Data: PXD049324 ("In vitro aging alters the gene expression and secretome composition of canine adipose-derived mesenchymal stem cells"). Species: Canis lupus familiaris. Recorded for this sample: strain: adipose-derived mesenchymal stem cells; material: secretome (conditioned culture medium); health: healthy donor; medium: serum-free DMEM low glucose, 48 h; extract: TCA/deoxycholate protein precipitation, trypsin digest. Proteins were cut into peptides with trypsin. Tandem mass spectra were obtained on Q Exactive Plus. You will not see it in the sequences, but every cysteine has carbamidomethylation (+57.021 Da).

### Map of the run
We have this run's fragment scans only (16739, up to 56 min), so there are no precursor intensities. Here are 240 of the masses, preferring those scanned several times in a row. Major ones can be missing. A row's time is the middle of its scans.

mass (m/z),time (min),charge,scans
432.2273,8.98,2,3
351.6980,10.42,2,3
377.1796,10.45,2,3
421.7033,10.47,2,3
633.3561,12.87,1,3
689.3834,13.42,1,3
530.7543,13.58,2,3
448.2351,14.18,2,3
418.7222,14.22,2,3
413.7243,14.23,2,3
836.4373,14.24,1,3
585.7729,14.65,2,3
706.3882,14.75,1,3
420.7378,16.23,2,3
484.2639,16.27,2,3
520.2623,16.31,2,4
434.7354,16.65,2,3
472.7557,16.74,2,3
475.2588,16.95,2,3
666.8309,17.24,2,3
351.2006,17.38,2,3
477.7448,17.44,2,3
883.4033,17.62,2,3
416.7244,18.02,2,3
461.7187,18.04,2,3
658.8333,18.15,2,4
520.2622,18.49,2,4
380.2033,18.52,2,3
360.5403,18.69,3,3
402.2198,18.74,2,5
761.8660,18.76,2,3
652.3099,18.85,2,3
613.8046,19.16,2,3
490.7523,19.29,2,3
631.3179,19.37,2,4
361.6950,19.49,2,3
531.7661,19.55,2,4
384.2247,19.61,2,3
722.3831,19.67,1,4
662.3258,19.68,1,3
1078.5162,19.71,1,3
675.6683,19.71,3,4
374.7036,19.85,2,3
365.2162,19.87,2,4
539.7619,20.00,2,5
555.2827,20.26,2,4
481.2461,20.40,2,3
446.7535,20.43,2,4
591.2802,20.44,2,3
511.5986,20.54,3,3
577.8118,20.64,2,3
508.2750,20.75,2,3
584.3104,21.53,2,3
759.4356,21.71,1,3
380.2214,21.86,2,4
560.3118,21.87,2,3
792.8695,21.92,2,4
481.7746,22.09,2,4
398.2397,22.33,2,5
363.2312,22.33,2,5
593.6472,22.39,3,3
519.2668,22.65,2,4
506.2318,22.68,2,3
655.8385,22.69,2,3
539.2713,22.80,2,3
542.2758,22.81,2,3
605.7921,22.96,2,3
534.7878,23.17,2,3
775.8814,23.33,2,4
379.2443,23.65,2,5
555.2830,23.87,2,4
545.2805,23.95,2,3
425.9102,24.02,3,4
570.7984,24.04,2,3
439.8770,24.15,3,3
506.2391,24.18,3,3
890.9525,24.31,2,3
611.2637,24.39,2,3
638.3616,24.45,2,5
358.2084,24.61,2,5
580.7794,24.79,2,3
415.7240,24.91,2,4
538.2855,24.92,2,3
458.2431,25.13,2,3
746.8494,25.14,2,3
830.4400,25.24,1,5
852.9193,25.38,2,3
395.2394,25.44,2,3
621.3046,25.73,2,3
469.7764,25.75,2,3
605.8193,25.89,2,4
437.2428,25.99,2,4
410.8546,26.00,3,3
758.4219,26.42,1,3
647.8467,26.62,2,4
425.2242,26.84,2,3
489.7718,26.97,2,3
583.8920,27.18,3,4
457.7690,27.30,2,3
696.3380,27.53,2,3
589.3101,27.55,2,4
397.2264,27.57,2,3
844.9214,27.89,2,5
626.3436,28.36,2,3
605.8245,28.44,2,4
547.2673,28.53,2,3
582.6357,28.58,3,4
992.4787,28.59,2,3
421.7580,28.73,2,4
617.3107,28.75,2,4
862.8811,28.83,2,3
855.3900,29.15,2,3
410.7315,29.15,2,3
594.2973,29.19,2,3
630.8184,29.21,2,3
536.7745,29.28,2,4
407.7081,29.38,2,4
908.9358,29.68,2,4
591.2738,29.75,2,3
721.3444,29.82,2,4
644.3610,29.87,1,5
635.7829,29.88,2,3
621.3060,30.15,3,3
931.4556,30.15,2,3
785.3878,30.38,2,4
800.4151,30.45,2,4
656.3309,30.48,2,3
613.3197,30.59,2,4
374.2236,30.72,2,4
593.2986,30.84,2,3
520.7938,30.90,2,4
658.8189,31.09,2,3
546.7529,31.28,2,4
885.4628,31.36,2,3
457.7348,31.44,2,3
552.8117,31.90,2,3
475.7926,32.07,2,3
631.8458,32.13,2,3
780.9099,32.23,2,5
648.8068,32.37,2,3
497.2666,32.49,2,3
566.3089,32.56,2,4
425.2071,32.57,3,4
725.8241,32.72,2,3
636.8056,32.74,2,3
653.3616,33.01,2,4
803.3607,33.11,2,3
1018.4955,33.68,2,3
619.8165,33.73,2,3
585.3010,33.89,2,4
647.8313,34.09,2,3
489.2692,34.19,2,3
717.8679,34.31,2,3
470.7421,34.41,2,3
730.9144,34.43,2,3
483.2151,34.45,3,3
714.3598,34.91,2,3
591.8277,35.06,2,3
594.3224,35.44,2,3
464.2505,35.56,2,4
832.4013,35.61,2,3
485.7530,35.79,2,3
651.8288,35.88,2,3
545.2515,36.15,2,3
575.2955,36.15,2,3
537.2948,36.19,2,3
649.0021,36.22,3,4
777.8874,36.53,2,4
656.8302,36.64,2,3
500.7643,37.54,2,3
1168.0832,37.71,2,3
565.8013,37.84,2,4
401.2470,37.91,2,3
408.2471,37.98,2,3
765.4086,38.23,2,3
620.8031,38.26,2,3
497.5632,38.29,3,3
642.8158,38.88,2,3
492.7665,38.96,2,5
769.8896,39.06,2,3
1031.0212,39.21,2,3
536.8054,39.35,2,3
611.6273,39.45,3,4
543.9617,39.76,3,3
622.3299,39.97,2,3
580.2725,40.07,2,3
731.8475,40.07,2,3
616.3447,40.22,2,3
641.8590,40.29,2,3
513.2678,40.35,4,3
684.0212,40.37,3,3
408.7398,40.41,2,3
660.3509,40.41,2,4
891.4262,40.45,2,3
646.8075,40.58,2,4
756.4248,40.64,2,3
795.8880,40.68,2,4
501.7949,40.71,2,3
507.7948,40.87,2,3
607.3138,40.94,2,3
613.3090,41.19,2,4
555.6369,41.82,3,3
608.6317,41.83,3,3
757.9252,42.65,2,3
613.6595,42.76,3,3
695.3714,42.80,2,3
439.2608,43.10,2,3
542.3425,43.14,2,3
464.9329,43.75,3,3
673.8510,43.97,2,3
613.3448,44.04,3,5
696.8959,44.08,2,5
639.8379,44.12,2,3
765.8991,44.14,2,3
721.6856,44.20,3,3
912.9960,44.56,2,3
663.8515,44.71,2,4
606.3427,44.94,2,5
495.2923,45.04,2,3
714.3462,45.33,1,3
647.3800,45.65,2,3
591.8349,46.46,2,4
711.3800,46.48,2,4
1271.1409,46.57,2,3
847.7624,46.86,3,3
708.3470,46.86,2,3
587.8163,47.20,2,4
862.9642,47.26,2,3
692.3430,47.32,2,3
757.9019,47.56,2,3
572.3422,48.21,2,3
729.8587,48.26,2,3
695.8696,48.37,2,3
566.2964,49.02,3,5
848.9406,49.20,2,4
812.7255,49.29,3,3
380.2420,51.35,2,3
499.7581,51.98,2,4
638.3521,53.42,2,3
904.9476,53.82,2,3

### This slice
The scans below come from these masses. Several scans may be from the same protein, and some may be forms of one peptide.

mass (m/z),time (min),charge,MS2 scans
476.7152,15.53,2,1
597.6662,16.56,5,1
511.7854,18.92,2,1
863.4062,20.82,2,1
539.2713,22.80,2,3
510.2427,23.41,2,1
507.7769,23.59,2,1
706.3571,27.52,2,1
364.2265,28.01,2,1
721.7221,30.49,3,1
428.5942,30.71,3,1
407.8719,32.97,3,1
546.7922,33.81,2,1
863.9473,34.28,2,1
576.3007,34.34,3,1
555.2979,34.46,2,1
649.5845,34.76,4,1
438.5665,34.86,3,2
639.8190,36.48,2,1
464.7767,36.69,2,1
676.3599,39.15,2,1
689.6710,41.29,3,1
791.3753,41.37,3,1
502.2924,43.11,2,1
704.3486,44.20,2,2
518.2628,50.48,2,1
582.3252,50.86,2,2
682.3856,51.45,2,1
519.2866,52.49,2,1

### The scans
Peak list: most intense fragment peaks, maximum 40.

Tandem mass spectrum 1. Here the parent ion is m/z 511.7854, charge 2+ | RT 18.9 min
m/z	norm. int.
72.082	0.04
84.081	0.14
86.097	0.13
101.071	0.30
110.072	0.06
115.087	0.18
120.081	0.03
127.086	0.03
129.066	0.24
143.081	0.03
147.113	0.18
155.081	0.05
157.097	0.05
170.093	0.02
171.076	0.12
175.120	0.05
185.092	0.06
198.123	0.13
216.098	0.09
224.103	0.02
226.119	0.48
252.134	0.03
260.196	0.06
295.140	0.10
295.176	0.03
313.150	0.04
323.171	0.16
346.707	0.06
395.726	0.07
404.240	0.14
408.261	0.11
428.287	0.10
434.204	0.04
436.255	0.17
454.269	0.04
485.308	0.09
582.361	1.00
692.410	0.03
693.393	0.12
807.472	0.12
Top hit: GASPQPGPALK 0.99
Source protein: Inter-alpha-trypsin inhibitor heavy chain 5 (A0A8C0LWD7)
Fragment assignments: 84.081 Imm-K-NH3; 86.097 Imm-L/I; 101.071 a2; 127.086 internal PG-CO; 129.066 b2; 147.113 y1; 155.081 internal PG; 157.097 internal SP-CO; 185.092 internal SP; 198.123 internal PQ-CO; 216.098 b3; 226.119 internal PQ; 252.134 internal PGP; 260.196 y2; 295.140 b4-H2O; 313.150 b4; 323.171 internal PQP; 395.726 y8-NH3^2+; 404.240 y8^2+; 428.287 y4; 436.255 internal PGPAL; 485.308 y5; 582.361 y6; 693.393 y7-NH3; 807.472 y8

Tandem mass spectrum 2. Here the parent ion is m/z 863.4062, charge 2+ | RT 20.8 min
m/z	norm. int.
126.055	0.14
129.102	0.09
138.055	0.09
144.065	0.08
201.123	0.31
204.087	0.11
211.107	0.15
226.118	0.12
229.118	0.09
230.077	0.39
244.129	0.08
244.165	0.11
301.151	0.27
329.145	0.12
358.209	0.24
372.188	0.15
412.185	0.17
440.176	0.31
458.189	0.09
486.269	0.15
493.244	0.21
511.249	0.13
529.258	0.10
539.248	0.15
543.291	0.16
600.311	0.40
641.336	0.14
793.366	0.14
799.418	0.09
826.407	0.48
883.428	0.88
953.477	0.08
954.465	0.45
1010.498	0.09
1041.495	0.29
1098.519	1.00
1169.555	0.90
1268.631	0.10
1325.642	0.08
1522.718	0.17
Top hit: EVGN[+0.9840]GVAGSAGPEGGGAGGPK 0.90
Source protein: Inter-alpha-trypsin inhibitor heavy chain 5 (A0A8C0LWD7)
Fragment assignments: 129.102 y1-H2O; 201.123 a2; 211.107 b2-H2O; 226.118 internal AGP; 229.118 b2; 230.077 internal GN[+0.9840]G; 244.165 y2; 329.145 internal VGN[+0.9840]G; 358.209 y4; 440.176 b5-H2O; 458.189 b5; 486.269 y6; 539.248 b6-H2O; 543.291 y7; 600.311 y8; 826.407 y10; 883.428 y11; 954.465 y12; 1041.495 y13; 1098.519 y14; 1169.555 y15; 1268.631 y16; 1325.642 y17

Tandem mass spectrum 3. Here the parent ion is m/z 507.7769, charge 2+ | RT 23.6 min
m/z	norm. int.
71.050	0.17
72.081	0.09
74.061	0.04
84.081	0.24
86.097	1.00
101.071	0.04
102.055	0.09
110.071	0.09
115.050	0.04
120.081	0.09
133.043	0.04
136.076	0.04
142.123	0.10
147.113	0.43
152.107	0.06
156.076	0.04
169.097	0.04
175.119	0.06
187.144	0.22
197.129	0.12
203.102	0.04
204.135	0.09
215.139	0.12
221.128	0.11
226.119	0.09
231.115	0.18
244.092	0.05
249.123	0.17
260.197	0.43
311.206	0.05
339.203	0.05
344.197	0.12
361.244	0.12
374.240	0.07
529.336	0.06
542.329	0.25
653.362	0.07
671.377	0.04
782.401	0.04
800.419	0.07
Top hit: LTEEPAGLGK 0.99
Source protein: Inter-alpha-trypsin inhibitor heavy chain 5 (A0A8C0LWD7)
Fragment assignments: 74.061 Imm-T; 84.081 Imm-K-NH3; 86.097 Imm-L/I; 102.055 Imm-E; 147.113 y1; 169.097 internal PA; 187.144 a2; 197.129 b2-H2O; 204.135 y2; 215.139 b2; 226.119 internal PAG; 339.203 internal PAGL; 374.240 y4; 542.329 y6; 653.362 y7-H2O; 671.377 y7; 782.401 y8-H2O; 800.419 y8

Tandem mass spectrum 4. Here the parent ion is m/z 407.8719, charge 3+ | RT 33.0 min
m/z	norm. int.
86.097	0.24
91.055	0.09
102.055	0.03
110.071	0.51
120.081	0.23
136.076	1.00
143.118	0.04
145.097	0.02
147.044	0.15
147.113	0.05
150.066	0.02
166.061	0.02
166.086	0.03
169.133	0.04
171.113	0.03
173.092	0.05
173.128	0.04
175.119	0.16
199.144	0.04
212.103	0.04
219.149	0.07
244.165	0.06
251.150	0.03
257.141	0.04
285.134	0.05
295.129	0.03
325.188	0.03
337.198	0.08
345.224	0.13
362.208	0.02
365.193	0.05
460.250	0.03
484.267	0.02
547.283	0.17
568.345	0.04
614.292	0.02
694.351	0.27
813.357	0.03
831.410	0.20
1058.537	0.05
Top hit: YGGLHFSDAVR 0.99
Source protein: Collagen alpha-2(VI) chain (COL6A2, A0A8C0T5Q7)
Fragment assignments: 86.097 Imm-L/I; 110.071 Imm-H; 120.081 Imm-F; 136.076 Imm-Y; 143.118 internal GL-CO; 171.113 internal GL; 175.119 y1; 251.150 internal LH; 257.141 internal HF-CO; 285.134 internal HF; 345.224 y3; 365.193 internal GGLH; 460.250 y4; 547.283 y5; 694.351 y6; 831.410 y7; 1058.537 y10

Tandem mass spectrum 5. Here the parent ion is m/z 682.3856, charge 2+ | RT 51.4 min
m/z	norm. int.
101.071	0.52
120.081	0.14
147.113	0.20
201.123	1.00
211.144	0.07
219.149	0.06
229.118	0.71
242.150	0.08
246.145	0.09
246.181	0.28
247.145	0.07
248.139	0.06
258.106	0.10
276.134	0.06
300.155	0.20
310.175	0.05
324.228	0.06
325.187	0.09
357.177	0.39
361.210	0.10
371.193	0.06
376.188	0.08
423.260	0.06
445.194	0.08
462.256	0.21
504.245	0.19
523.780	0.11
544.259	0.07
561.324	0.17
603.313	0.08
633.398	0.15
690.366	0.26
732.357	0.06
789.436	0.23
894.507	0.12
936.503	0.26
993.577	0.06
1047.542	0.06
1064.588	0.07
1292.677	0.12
Top hit: IDAAVFNPLLYK 0.99
Source protein: Matrix metallopeptidase 12 (MMP12, A0A8C0T9C3)
Fragment assignments: 120.081 Imm-F; 147.113 y1; 201.123 a2; 211.144 internal PL; 219.149 internal VF-CO; 229.118 b2; 242.150 internal AAV; 247.145 internal VF; 258.106 internal DAA; 300.155 b3; 310.175 y2; 324.228 internal PLL; 325.187 internal NPL; 357.177 internal DAAV; 371.193 b4; 423.260 y3; 633.398 y5; 894.507 y7; 993.577 y8

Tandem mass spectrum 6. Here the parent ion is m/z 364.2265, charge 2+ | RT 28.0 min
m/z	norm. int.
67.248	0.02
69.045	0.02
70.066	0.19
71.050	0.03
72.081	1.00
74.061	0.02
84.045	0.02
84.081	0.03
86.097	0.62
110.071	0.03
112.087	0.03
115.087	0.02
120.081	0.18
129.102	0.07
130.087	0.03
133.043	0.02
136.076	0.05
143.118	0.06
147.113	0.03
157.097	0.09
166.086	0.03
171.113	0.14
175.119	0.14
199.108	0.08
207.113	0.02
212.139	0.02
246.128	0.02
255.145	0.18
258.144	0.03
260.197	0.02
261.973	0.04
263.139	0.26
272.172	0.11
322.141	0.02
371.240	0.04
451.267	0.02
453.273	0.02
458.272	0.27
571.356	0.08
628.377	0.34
Top hit: VGLSVPR 0.99
Source protein: Inter-alpha-trypsin inhibitor heavy chain 5 (A0A8C0LWD7)
Fragment assignments: 70.066 Imm-P; 72.081 Imm-V; 86.097 Imm-L/I; 112.087 Imm-R-NH3; 129.102 a2; 143.118 internal GL-CO; 157.097 b2; 171.113 internal GL; 175.119 y1; 255.145 y2-NH3; 258.144 internal GLS; 272.172 y2; 371.240 y3; 458.272 y4; 571.356 y5; 628.377 y6

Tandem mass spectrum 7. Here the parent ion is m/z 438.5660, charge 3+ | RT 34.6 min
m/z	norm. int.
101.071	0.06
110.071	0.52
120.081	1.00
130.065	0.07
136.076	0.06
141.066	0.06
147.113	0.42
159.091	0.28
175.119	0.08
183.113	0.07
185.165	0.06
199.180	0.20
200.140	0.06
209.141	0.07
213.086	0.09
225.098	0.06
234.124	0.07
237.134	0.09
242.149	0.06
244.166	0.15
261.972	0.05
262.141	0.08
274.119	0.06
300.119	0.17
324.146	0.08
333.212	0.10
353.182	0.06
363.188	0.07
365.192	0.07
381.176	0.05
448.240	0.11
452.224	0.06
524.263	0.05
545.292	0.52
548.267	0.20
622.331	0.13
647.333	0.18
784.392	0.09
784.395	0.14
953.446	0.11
Top hit: NIHSLGFPDSVK 0.99
Source protein: Matrix metallopeptidase 12 (MMP12, A0A8C0T9C3)
Fragment assignments: 110.071 Imm-H; 120.081 Imm-F; 147.113 y1; 200.140 a2; 213.086 internal PD; 225.098 internal HS; 300.119 internal PDS; 333.212 y3; 365.192 b3; 448.240 y4; 452.224 b4; 545.292 y5; 622.331 b6

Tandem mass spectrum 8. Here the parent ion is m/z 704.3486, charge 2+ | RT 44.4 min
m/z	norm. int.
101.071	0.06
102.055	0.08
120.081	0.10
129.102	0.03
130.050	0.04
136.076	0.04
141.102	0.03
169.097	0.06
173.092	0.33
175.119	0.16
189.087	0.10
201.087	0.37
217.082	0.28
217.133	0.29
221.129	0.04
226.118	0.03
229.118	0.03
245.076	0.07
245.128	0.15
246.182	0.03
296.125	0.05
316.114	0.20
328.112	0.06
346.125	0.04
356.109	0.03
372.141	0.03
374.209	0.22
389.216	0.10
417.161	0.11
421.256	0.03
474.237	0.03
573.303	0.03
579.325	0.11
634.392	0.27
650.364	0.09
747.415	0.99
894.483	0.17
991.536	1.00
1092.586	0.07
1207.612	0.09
Top hit: AEDTPFPAGTFVR 0.99
Source protein: Retinoic acid receptor responder protein 2 (RARRES2, A0A8I3NN14)
Fragment assignments: 102.055 Imm-E; 120.081 Imm-F; 141.102 internal PA-CO; 169.097 internal PA; 173.092 a2; 175.119 y1; 189.087 internal DT-CO; 201.087 b2; 217.082 internal DT; 217.133 internal PF-CO; 226.118 internal PAG; 245.076 internal ED; 245.128 internal PF; 316.114 b3; 328.112 internal EDT-H2O; 346.125 internal EDT; 374.209 y7^2+; 417.161 b4; 421.256 y3; 474.237 internal PAGTF; 573.303 internal PAGTFV; 579.325 y5; 650.364 y6; 747.415 y7; 894.483 y8; 991.536 y9; 1092.586 y10; 1207.612 y11

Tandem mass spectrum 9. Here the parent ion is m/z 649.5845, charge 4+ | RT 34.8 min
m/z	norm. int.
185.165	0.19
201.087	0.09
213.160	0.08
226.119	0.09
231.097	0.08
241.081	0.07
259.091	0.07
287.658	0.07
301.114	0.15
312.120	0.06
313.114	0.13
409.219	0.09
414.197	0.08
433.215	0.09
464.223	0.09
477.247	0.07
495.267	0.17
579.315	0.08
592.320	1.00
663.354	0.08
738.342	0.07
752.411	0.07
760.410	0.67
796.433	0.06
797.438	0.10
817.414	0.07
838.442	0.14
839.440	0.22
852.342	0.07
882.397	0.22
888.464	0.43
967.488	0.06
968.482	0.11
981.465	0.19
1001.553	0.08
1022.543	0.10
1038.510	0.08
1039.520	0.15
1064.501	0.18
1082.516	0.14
Top hit: LVSDHADSGVTVNGELIGAPAPPGGHK 0.90
Source protein: Inter-alpha-trypsin inhibitor heavy chain 5 (A0A8C0LWD7)
Fragment assignments: 185.165 a2; 213.160 b2; 226.119 internal GAP; 301.114 internal NGE; 414.197 internal NGEL; 477.247 internal PAPPGG; 495.267 y5; 592.320 y6; 663.354 y7; 738.342 b7; 760.410 y8; 882.397 b9; 888.464 y10; 981.465 b10; 1001.553 y11; 1064.501 b11-H2O; 1082.516 b11

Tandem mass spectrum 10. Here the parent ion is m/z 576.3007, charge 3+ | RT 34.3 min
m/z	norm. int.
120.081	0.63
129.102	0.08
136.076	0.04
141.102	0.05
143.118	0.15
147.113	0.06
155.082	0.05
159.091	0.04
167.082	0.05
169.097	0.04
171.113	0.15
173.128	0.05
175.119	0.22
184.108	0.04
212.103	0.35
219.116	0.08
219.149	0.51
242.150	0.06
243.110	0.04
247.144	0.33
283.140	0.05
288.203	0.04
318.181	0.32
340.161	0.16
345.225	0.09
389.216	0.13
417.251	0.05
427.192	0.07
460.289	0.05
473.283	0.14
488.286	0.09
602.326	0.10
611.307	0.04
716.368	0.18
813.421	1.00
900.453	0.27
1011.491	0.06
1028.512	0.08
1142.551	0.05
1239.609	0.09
Top hit: VFAVAPNQSPNEQGLR 0.99
Source protein: Collagen alpha-2(VI) chain (COL6A2, A0A8C0T5Q7)
Fragment assignments: 120.081 Imm-F; 141.102 internal AP-CO; 143.118 internal AV-CO; 169.097 internal AP; 171.113 internal AV; 175.119 y1; 184.108 internal PN-CO; 212.103 internal PN; 219.149 a2; 242.150 internal AVA; 243.110 internal NQ; 247.144 b2; 283.140 internal APN; 288.203 y2; 318.181 b3; 340.161 internal PNQ; 345.225 y3; 389.216 internal FAVA; 417.251 b4; 427.192 internal PNQS; 460.289 a5; 473.283 y4; 488.286 b5; 602.326 y5; 611.307 y11-H2O^2+; 716.368 y6; 813.421 y7; 900.453 y8; 1011.491 y9-NH3; 1028.512 y9; 1142.551 y10; 1239.609 y11

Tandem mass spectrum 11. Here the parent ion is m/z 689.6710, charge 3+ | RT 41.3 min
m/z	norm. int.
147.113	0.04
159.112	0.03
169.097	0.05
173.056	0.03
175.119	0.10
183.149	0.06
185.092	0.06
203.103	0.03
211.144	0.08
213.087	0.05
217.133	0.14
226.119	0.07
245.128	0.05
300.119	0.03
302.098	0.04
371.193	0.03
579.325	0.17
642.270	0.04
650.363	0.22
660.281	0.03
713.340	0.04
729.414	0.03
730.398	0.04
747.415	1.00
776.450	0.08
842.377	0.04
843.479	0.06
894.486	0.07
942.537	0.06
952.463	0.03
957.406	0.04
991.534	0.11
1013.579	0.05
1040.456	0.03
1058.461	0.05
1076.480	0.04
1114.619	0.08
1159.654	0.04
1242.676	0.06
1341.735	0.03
Against scan 8, this peptide measures about 659.31 Da heavier. Shared peaks include scan 8's y1, y5, y6, y7, y8 and y9. Shifted by that mass: that scan's b4 to 1076.480 (b10 here).
Top hit: ETSVDKAEDTPFPAGTFVR 0.90
Source protein: Retinoic acid receptor responder protein 2 (RARRES2, A0A8I3NN14)
Fragment assignments: 169.097 internal PA; 175.119 y1; 203.103 a2; 213.087 b2-H2O; 217.133 internal PF-CO; 226.119 internal PAG; 245.128 internal PF; 300.119 b3-H2O; 579.325 y5; 650.363 y6; 713.340 b7-H2O; 747.415 y7; 894.486 y8; 991.534 y9; 1058.461 b10-H2O; 1076.480 b10

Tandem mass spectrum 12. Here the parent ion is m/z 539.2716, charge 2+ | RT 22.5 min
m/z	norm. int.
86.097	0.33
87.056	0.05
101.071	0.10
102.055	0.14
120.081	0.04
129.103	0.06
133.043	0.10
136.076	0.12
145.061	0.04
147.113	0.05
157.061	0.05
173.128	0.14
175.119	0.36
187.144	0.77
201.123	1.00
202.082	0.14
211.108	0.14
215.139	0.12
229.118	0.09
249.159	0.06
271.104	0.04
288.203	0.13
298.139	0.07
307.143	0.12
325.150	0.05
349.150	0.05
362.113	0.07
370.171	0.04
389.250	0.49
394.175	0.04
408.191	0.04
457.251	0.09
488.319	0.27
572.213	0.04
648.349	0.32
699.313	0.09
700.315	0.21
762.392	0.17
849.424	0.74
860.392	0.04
Top hit: EVSNCVTIR 0.99
Source protein: Integral membrane protein 2 (A0A8C0PF88)
Fragment assignments: 86.097 Imm-L/I; 87.056 Imm-N; 102.055 a1; 133.043 Imm-C(cam); 175.119 y1; 187.144 internal TI-CO; 201.123 a2; 202.082 internal SN; 211.108 b2-H2O; 215.139 internal TI; 229.118 b2; 288.203 y2; 298.139 b3-H2O; 362.113 internal SNC; 389.250 y3; 488.319 y4; 572.213 b5-H2O; 648.349 y5; 762.392 y6; 849.424 y7

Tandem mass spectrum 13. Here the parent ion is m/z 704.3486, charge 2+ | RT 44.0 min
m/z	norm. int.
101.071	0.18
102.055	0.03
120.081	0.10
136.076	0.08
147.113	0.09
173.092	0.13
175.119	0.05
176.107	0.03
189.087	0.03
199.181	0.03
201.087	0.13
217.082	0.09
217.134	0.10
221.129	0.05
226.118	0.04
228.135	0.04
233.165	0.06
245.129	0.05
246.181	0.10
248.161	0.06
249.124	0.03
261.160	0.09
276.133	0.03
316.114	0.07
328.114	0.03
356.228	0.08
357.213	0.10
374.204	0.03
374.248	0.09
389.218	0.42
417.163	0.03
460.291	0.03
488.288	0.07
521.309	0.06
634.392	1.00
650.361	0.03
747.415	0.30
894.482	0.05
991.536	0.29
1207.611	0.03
Same precursor as scan 8 and at about the same time. Shared peaks include scan 8's b3, b4, y1, y6, y7, y8, y9 and y11.
Top hit: AEDTPFPAGTFVR 0.99
Source protein: Retinoic acid receptor responder protein 2 (RARRES2, A0A8I3NN14)
Fragment assignments: 102.055 Imm-E; 120.081 Imm-F; 173.092 a2; 175.119 y1; 201.087 b2; 226.118 internal PAG; 316.114 b3; 417.163 b4; 650.361 y6; 747.415 y7; 894.482 y8; 991.536 y9; 1207.611 y11

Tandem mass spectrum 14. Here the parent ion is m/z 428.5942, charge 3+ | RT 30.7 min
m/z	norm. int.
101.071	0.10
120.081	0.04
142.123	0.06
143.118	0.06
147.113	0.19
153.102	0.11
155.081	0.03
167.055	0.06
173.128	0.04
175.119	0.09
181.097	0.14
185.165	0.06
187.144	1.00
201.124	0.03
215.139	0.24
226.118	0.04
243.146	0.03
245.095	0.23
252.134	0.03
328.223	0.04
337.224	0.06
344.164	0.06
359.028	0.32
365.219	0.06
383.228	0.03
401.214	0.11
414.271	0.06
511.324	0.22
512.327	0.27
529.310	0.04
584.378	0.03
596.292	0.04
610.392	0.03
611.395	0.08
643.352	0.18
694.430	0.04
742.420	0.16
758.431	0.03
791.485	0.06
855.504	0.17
Top hit: TITILVNKPER 0.99
Source protein: Inter-alpha-trypsin inhibitor heavy chain 5 (A0A8C0LWD7)
Fragment assignments: 175.119 y1; 187.144 a2; 215.139 b2; 243.146 internal NK; 328.223 internal ITI; 401.214 y3; 529.310 y4; 643.352 y5; 742.420 y6; 855.504 y7

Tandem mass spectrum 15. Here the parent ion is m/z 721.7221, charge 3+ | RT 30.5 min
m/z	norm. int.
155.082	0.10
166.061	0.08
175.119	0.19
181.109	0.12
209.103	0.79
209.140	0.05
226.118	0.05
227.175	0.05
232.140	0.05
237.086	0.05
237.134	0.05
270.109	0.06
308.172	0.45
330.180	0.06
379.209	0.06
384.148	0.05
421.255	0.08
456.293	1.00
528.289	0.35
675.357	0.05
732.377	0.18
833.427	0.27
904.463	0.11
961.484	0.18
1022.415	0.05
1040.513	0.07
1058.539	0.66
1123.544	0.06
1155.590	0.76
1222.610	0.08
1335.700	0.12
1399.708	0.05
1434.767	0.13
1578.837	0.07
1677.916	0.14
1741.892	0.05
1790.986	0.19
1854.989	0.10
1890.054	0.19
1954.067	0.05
Top hit: no confident match
Some peaks fit a peptide that may have been co-isolated: GDGGPPGATGFPGAAGR (2+, m/z 721.34): 175.119 y1; 232.140 y2; 384.148 b5; 528.289 y6; 675.357 y7; 732.377 y8; 833.427 y9; 904.463 y10; 961.484 y11; 1058.539 y12; 1155.590 y13

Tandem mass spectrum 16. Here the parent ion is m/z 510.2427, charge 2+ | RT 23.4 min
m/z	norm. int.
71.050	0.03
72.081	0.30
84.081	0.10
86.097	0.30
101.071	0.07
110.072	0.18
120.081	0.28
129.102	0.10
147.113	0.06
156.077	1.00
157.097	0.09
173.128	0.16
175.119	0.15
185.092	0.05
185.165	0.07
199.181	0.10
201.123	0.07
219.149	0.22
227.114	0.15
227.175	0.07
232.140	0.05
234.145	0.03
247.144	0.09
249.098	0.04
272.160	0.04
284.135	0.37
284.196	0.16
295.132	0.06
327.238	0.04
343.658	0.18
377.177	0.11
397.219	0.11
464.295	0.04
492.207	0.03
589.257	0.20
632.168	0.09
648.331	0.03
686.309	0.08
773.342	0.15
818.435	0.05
Top hit: VFSPPDSDR 0.99
Source protein: Collagen alpha-2(VI) chain (COL6A2, A0A8C0T5Q7)
Fragment assignments: 72.081 Imm-V; 120.081 Imm-F; 175.119 y1; 219.149 a2; 247.144 b2; 295.132 y5^2+; 343.658 y6^2+; 377.177 y3; 492.207 y4; 589.257 y5; 686.309 y6; 773.342 y7

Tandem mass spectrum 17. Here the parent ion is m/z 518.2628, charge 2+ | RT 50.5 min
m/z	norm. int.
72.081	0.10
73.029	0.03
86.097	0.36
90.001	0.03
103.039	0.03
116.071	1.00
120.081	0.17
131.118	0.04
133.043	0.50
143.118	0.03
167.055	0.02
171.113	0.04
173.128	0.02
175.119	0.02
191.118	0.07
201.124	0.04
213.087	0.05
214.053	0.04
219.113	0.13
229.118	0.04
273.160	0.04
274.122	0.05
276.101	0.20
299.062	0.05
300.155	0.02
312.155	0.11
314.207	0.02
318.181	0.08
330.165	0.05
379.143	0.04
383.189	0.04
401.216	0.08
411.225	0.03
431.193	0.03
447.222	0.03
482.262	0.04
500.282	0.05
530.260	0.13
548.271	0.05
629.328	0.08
Top hit: FAVETVICP 0.99
Source protein: Integral membrane protein 2 (A0A8C0PF88)
Fragment assignments: 72.081 Imm-V; 86.097 Imm-L/I; 116.071 y1; 120.081 Imm-F; 133.043 Imm-C(cam); 143.118 internal AV-CO; 171.113 internal AV; 173.128 internal TV-CO; 191.118 a2; 201.124 internal TV; 219.113 b2; 229.118 internal VE; 274.122 internal IC; 276.101 y2; 300.155 internal AVE; 312.155 internal VET-H2O; 314.207 internal TVI; 318.181 b3; 330.165 internal VET; 447.222 b4; 530.260 b5-H2O; 548.271 b5; 629.328 b6-H2O

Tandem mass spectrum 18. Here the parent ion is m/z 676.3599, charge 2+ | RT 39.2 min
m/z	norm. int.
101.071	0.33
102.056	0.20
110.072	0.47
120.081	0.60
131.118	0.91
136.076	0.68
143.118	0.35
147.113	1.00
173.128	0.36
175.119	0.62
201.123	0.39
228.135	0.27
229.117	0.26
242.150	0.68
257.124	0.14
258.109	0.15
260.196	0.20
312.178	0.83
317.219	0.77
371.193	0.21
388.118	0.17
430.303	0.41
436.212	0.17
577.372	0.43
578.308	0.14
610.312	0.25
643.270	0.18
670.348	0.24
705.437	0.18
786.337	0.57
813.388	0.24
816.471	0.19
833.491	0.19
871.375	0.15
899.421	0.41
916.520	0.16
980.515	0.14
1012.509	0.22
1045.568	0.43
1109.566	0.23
Top hit: IQEM[+15.9949]QQFLGLK isolated at M+1 0.99
Source protein: Matrix metallopeptidase 12 (MMP12, A0A8C0T9C3)
Fragment assignments: 101.071 Imm-Q; 102.056 Imm-E; 120.081 Imm-F; 147.113 y1; 242.150 b2; 260.196 y2; 317.219 y3; 371.193 b3; 430.303 y4; 577.372 y5; 610.312 y10-H2O^2+; 705.437 y6; 833.491 y7; 916.520 y8-CH4SO; 980.515 y8; 1045.568 y9-CH4SO; 1109.566 y9

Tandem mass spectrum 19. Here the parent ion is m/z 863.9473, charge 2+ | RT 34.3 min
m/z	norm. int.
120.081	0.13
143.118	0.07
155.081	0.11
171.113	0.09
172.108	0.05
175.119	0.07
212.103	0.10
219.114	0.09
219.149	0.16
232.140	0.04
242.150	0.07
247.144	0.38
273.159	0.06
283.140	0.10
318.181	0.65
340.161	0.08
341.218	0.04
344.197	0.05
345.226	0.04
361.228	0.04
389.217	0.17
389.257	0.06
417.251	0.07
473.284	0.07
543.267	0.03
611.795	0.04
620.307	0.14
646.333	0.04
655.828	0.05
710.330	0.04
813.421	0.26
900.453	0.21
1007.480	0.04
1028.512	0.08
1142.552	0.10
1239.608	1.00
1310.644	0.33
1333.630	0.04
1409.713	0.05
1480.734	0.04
Same neutral mass as scan 10, in a different charge state and at about the same time. The peaks in common include scan 10's y1, y3, y4, y7, y8, y9, y10 and y11.
Top hit: VFAVAPNQSPNEQGLR 0.99
Source protein: Collagen alpha-2(VI) chain (COL6A2, A0A8C0T5Q7)
Fragment assignments: 120.081 Imm-F; 143.118 internal AV-CO; 171.113 internal AV; 175.119 y1; 212.103 internal PN; 219.114 internal FA; 219.149 a2; 242.150 internal AVA; 247.144 b2; 283.140 internal APN; 318.181 b3; 340.161 internal PNQ; 345.226 y3; 389.217 internal FAVA; 389.257 a4; 417.251 b4; 473.284 y4; 611.795 y11-NH3^2+; 620.307 y11^2+; 655.828 y12^2+; 813.421 y7; 900.453 y8; 1028.512 y9; 1142.552 y10; 1239.608 y11; 1310.644 y12; 1409.713 y13

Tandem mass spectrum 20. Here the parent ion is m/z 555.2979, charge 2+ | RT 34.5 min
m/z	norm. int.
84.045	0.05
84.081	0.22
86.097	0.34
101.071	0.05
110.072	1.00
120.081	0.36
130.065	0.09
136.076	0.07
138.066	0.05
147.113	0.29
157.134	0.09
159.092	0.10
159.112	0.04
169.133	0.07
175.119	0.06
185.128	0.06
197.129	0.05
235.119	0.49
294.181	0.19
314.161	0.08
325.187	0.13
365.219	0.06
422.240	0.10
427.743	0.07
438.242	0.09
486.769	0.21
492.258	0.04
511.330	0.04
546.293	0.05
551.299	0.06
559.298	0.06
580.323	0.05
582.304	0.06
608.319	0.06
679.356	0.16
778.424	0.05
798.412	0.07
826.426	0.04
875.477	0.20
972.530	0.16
Top hit: HPPVQWAFK 0.99
Source protein: Retinoic acid receptor responder protein 2 (RARRES2, A0A8I3NN14)
Fragment assignments: 84.045 Imm-Q-NH3; 84.081 Imm-K-NH3; 101.071 Imm-Q; 110.072 Imm-H; 120.081 Imm-F; 147.113 y1; 159.092 Imm-W; 169.133 internal PV-CO; 197.129 internal PV; 235.119 b2; 294.181 y2; 314.161 b3-H2O; 325.187 internal PVQ; 365.219 y3; 422.240 internal PPVQ; 438.242 y7^2+; 486.769 y8^2+; 546.293 p-H2O^2+; 551.299 y4; 559.298 b5; 582.304 internal PVQWA; 608.319 internal PPVQW; 679.356 y5; 778.424 y6; 798.412 b7-H2O; 875.477 y7; 972.530 y8

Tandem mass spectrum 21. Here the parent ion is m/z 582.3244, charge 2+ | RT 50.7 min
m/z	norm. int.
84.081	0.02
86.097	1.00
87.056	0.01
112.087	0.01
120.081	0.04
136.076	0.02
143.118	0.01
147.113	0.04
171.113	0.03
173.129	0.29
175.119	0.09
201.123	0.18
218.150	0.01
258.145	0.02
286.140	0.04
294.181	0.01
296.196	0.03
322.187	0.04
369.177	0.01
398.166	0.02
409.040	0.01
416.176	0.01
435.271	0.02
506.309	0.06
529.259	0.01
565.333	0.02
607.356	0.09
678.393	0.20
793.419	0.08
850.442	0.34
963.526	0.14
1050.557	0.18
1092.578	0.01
Top hit: ISLGDATAIFR 0.99
Source protein: Collagen alpha-2(VI) chain (COL6A2, A0A8C0T5Q7)
Fragment assignments: 86.097 Imm-L/I; 112.087 Imm-R-NH3; 120.081 Imm-F; 143.118 internal LG-CO; 171.113 internal LG; 173.129 a2; 175.119 y1; 201.123 b2; 258.145 internal SLG; 286.140 internal LGD; 296.196 b3-H2O; 322.187 y2; 435.271 y3; 506.309 y4; 607.356 y5; 678.393 y6; 793.419 y7; 850.442 y8; 963.526 y9; 1050.557 y10

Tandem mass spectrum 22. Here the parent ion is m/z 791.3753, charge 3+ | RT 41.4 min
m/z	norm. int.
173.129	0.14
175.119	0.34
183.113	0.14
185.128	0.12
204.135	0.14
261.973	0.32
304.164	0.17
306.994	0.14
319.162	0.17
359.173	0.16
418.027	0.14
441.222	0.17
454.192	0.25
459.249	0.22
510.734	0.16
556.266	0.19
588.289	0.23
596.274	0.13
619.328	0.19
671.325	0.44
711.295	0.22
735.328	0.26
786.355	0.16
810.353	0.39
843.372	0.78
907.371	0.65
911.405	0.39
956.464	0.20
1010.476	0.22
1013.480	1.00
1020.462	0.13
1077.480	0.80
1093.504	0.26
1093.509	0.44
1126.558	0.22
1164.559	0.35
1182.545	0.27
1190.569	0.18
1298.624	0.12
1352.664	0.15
Top hit: ALCNHDVTVTAIGIGDM[+15.9949]FHER 0.99
Source protein: Collagen alpha-2(VI) chain (COL6A2, A0A8C0T5Q7)
Fragment assignments: 175.119 y1; 185.128 b2; 304.164 y2; 441.222 y3; 454.192 y7^2+; 510.734 y8^2+; 556.266 b10^2+; 588.289 y4; 671.325 y5-CH4SO; 711.295 b6; 735.328 y5; 786.355 y6-CH4SO; 810.353 b7; 843.372 y7-CH4SO; 907.371 y7; 911.405 b8; 956.464 y8-CH4SO; 1010.476 b9; 1013.480 y9-CH4SO; 1020.462 y8; 1077.480 y9; 1093.509 b10-H2O; 1164.559 b11-H2O; 1182.545 b11; 1190.569 y10; 1352.664 b13

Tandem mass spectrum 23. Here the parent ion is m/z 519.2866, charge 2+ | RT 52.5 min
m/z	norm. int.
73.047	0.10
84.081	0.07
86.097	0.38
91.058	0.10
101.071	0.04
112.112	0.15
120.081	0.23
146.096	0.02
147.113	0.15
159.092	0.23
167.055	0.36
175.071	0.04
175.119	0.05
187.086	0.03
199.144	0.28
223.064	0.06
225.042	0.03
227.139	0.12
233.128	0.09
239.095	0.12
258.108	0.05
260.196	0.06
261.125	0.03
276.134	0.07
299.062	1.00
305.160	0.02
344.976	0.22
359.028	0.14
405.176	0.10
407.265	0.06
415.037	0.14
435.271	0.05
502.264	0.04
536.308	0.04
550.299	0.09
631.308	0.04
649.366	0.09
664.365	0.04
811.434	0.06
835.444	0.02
Top hit: LM[+15.9949]QIEFIK 0.98
Source protein: E3 ubiquitin ligase TRAF3IP2 (TRAF3IP2, A0A8P0S9L0)
Fragment assignments: 84.081 Imm-K-NH3; 86.097 Imm-L/I; 101.071 Imm-Q; 120.081 Imm-F; 147.113 y1; 233.128 a2; 260.196 y2; 261.125 b2; 407.265 y3; 502.264 b4; 536.308 y4; 631.308 b5

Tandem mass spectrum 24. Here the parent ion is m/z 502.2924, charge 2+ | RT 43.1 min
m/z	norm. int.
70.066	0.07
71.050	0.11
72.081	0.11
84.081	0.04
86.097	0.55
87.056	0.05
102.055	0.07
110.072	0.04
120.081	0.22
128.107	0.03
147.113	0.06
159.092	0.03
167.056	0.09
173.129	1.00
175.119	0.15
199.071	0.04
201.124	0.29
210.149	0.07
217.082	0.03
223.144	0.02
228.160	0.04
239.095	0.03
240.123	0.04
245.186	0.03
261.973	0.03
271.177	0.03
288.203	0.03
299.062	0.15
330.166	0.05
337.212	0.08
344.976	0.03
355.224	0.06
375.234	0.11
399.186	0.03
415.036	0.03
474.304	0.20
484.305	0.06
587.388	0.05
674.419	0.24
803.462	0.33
Top hit: SLESIVSIR 0.99
Source protein: Collagen alpha-2(VI) chain (COL6A2, A0A8C0T5Q7)
Fragment assignments: 72.081 Imm-V; 86.097 Imm-L/I; 102.055 Imm-E; 173.129 a2; 175.119 y1; 199.071 internal ES-H2O; 201.124 b2; 217.082 internal ES; 271.177 y2-NH3; 288.203 y2; 330.166 b3; 375.234 y3; 399.186 b4-H2O; 474.304 y4; 587.388 y5; 674.419 y6; 803.462 y7

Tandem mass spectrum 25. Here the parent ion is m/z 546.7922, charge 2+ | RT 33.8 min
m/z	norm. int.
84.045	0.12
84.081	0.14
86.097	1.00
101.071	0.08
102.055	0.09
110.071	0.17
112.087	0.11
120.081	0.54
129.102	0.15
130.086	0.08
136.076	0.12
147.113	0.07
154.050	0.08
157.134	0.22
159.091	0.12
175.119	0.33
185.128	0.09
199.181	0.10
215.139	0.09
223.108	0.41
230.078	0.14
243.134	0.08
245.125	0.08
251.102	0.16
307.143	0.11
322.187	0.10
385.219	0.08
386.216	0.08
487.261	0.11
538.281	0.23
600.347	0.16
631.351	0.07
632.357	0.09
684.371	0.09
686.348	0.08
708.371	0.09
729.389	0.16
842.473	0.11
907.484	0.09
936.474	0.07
Top hit: SYLEITPNR 0.90
Source protein: Inter-alpha-trypsin inhibitor heavy chain 5 (A0A8C0LWD7)
Fragment assignments: 84.045 Imm-E-H2O; 86.097 Imm-L/I; 102.055 Imm-E; 112.087 Imm-R-NH3; 136.076 Imm-Y; 175.119 y1; 215.139 internal IT; 223.108 a2; 243.134 internal LE; 251.102 b2; 386.216 y3; 487.261 y4; 600.347 y5; 729.389 y6; 842.473 y7

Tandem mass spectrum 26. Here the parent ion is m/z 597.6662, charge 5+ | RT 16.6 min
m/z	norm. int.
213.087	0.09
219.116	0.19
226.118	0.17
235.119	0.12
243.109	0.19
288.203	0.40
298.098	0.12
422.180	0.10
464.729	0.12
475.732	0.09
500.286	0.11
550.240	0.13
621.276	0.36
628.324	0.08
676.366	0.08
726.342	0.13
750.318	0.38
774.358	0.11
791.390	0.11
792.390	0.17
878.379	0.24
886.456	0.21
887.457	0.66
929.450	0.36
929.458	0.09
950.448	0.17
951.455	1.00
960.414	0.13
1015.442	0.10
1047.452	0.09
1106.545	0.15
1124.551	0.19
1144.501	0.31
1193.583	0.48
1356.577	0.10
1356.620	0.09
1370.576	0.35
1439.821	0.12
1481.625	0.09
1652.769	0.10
Top hit: M[+15.9949]VHCPIHTQVHQEPEEHQEAQCSR isolated at M+1 0.60; or MVHCP[+15.9949]IHTQVHQEPEEHQEAQCSR isolated at M+1 0.20; or something unlisted 0.20
Source protein: Retinoic acid receptor responder protein 2 (RARRES2, A0A8I3NN14), if the peptide is right
Fragment assignments (first sequence): 219.116 a2; 422.180 y3; 550.240 y4; 621.276 y5; 750.318 y6; 878.379 y7; 1015.442 y8; 1356.620 b11; 1370.576 y11

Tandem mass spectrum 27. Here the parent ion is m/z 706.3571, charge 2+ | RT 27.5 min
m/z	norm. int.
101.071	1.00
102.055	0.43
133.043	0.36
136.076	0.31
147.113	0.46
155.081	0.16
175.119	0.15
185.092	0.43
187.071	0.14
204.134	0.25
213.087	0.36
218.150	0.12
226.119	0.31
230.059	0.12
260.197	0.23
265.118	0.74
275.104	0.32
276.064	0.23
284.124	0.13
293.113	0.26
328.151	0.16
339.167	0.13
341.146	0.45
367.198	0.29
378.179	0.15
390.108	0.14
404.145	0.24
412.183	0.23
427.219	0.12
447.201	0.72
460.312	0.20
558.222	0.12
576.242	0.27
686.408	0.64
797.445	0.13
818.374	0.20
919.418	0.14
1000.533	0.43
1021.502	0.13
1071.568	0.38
Top hit: DPQAGEQPETVLK 0.99
Source protein: Inter-alpha-trypsin inhibitor heavy chain 5 (A0A8C0LWD7)
Fragment assignments: 101.071 Imm-Q; 102.055 Imm-E; 147.113 y1; 185.092 a2; 213.087 b2; 260.197 y2; 328.151 internal PET; 341.146 b3; 412.183 b4; 427.219 internal PETV; 460.312 y4; 686.408 y6; 797.445 y7-NH3; 1000.533 y9; 1071.568 y10

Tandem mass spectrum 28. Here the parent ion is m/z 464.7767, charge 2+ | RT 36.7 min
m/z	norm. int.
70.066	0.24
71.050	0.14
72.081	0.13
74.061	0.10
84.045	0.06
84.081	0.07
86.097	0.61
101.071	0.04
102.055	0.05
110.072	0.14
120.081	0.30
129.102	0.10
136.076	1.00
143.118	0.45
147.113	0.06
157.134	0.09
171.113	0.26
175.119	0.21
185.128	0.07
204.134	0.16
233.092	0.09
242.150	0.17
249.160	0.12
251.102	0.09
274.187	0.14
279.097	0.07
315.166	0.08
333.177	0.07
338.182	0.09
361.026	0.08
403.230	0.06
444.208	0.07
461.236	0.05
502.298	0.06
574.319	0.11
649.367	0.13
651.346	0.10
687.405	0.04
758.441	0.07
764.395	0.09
Top hit: LGAIAKDP[+15.9949]K 0.45; or something unlisted 0.55
Source protein: Collagen alpha-2(VI) chain (COL6A2, A0A8C0T5Q7), if the peptide is right
Fragment assignments: 70.066 Imm-P; 84.081 Imm-K-NH3; 86.097 Imm-L/I; 129.102 y1-H2O; 143.118 a2; 147.113 y1; 171.113 b2; 242.150 b3; 315.166 internal AKD; 574.319 y5; 687.405 y6; 758.441 y7

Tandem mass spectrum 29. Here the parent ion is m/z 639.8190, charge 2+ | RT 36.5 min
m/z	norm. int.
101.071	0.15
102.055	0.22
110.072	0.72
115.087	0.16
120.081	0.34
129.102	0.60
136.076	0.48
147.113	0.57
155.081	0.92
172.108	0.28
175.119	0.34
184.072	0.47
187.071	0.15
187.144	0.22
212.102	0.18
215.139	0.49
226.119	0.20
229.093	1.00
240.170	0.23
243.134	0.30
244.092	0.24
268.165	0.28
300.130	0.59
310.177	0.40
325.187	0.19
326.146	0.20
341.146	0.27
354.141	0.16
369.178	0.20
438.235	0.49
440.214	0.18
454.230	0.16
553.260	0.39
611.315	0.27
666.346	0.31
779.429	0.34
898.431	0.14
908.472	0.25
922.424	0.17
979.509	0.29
Top hit: NNAAELIDGAYK 0.99
Source protein: Inter-alpha-trypsin inhibitor heavy chain 5 (A0A8C0LWD7)
Fragment assignments: 102.055 Imm-E; 129.102 y1-H2O; 136.076 Imm-Y; 147.113 y1; 229.093 b2; 244.092 internal DGA; 300.130 b3; 310.177 y2; 354.141 b4-NH3; 438.235 y4; 553.260 y5; 666.346 y6; 779.429 y7; 898.431 b9; 908.472 y8; 979.509 y9

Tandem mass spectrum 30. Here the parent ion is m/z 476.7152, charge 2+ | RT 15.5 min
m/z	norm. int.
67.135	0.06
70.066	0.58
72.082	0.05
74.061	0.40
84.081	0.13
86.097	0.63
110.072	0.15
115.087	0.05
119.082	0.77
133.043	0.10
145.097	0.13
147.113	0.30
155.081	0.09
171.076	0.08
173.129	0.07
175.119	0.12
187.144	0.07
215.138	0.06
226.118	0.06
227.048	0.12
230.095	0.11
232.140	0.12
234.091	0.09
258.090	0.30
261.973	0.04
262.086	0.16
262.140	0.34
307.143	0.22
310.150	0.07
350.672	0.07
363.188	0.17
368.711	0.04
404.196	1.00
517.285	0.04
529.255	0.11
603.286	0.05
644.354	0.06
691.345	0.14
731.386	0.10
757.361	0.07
Top hit: unassigned

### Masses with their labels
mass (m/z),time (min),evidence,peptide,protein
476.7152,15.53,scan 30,no label,-
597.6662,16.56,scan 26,M[+15.9949]VHCPIHTQVHQEPEEHQEAQCSR isolated at M+1 (uncertain),"RARRES2, if the peptide is right"
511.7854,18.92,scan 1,GASPQPGPALK,Inter-alpha-trypsin inhibitor heavy chain 5 (A0A8C0LWD7)
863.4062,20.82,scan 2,EVGN[+0.9840]GVAGSAGPEGGGAGGPK,Inter-alpha-trypsin inhibitor heavy chain 5 (A0A8C0LWD7)
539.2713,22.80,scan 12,EVSNCVTIR,Integral membrane protein 2 (A0A8C0PF88)
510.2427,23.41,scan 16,VFSPPDSDR,COL6A2
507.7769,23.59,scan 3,LTEEPAGLGK,Inter-alpha-trypsin inhibitor heavy chain 5 (A0A8C0LWD7)
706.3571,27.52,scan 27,DPQAGEQPETVLK,Inter-alpha-trypsin inhibitor heavy chain 5 (A0A8C0LWD7)
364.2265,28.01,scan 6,VGLSVPR,Inter-alpha-trypsin inhibitor heavy chain 5 (A0A8C0LWD7)
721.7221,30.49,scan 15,no label,-
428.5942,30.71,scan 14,TITILVNKPER,Inter-alpha-trypsin inhibitor heavy chain 5 (A0A8C0LWD7)
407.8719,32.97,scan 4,YGGLHFSDAVR,COL6A2
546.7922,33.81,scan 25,SYLEITPNR,Inter-alpha-trypsin inhibitor heavy chain 5 (A0A8C0LWD7)
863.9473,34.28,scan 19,VFAVAPNQSPNEQGLR,COL6A2
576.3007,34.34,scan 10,VFAVAPNQSPNEQGLR,COL6A2
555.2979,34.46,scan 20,HPPVQWAFK,RARRES2
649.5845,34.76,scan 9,LVSDHADSGVTVNGELIGAPAPPGGHK,Inter-alpha-trypsin inhibitor heavy chain 5 (A0A8C0LWD7)
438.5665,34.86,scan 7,NIHSLGFPDSVK,MMP12
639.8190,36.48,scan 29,NNAAELIDGAYK,Inter-alpha-trypsin inhibitor heavy chain 5 (A0A8C0LWD7)
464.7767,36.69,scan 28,LGAIAKDP[+15.9949]K (only a guess),"COL6A2, if the peptide is right"
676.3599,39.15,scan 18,IQEM[+15.9949]QQFLGLK isolated at M+1,MMP12
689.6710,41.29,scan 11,ETSVDKAEDTPFPAGTFVR,RARRES2
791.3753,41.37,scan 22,ALCNHDVTVTAIGIGDM[+15.9949]FHER,COL6A2
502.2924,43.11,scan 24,SLESIVSIR,COL6A2
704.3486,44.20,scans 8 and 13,AEDTPFPAGTFVR,RARRES2
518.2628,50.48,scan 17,FAVETVICP,Integral membrane protein 2 (A0A8C0PF88)
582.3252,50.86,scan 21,ISLGDATAIFR,COL6A2
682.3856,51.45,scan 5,IDAAVFNPLLYK,MMP12
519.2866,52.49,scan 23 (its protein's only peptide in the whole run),LM[+15.9949]QIEFIK,TRAF3IP2 (rests on one peptide)

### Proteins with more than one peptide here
- Scans 1, 2, 3, 6, 9, 14, 25, 27 and 29: 9 peptides of Inter-alpha-trypsin inhibitor heavy chain 5 (A0A8C0LWD7). These scans cover residues 31-37, 551-571, 654-664, 709-735, 743-762, 852-874 and 903-914 of its 936 residues.
- Scans 4, 10, 16, 19, 21, 22 and 24: 6 peptides of Collagen alpha-2(VI) chain (COL6A2, A0A8C0T5Q7). These scans cover residues 104-123, 129-137, 195-210, 753-773 and 995-1005 of its 1026 residues. Scan 28 may belong here too.
- Scans 5, 7 and 18: 3 peptides of Matrix metallopeptidase 12 (MMP12, A0A8C0T9C3). These scans cover residues 86-96, 389-400 and 402-413 of its 491 residues.
- Scans 8, 11, 13 and 20: 3 peptides of Retinoic acid receptor responder protein 2 (RARRES2, A0A8I3NN14). These scans cover residues 40-67 of its 163 residues. Scan 26 may belong here too.
- Scans 12 and 17: 2 peptides of Integral membrane protein 2 (A0A8C0PF88). These scans cover residues 253-261 and 267-275 of its 275 residues.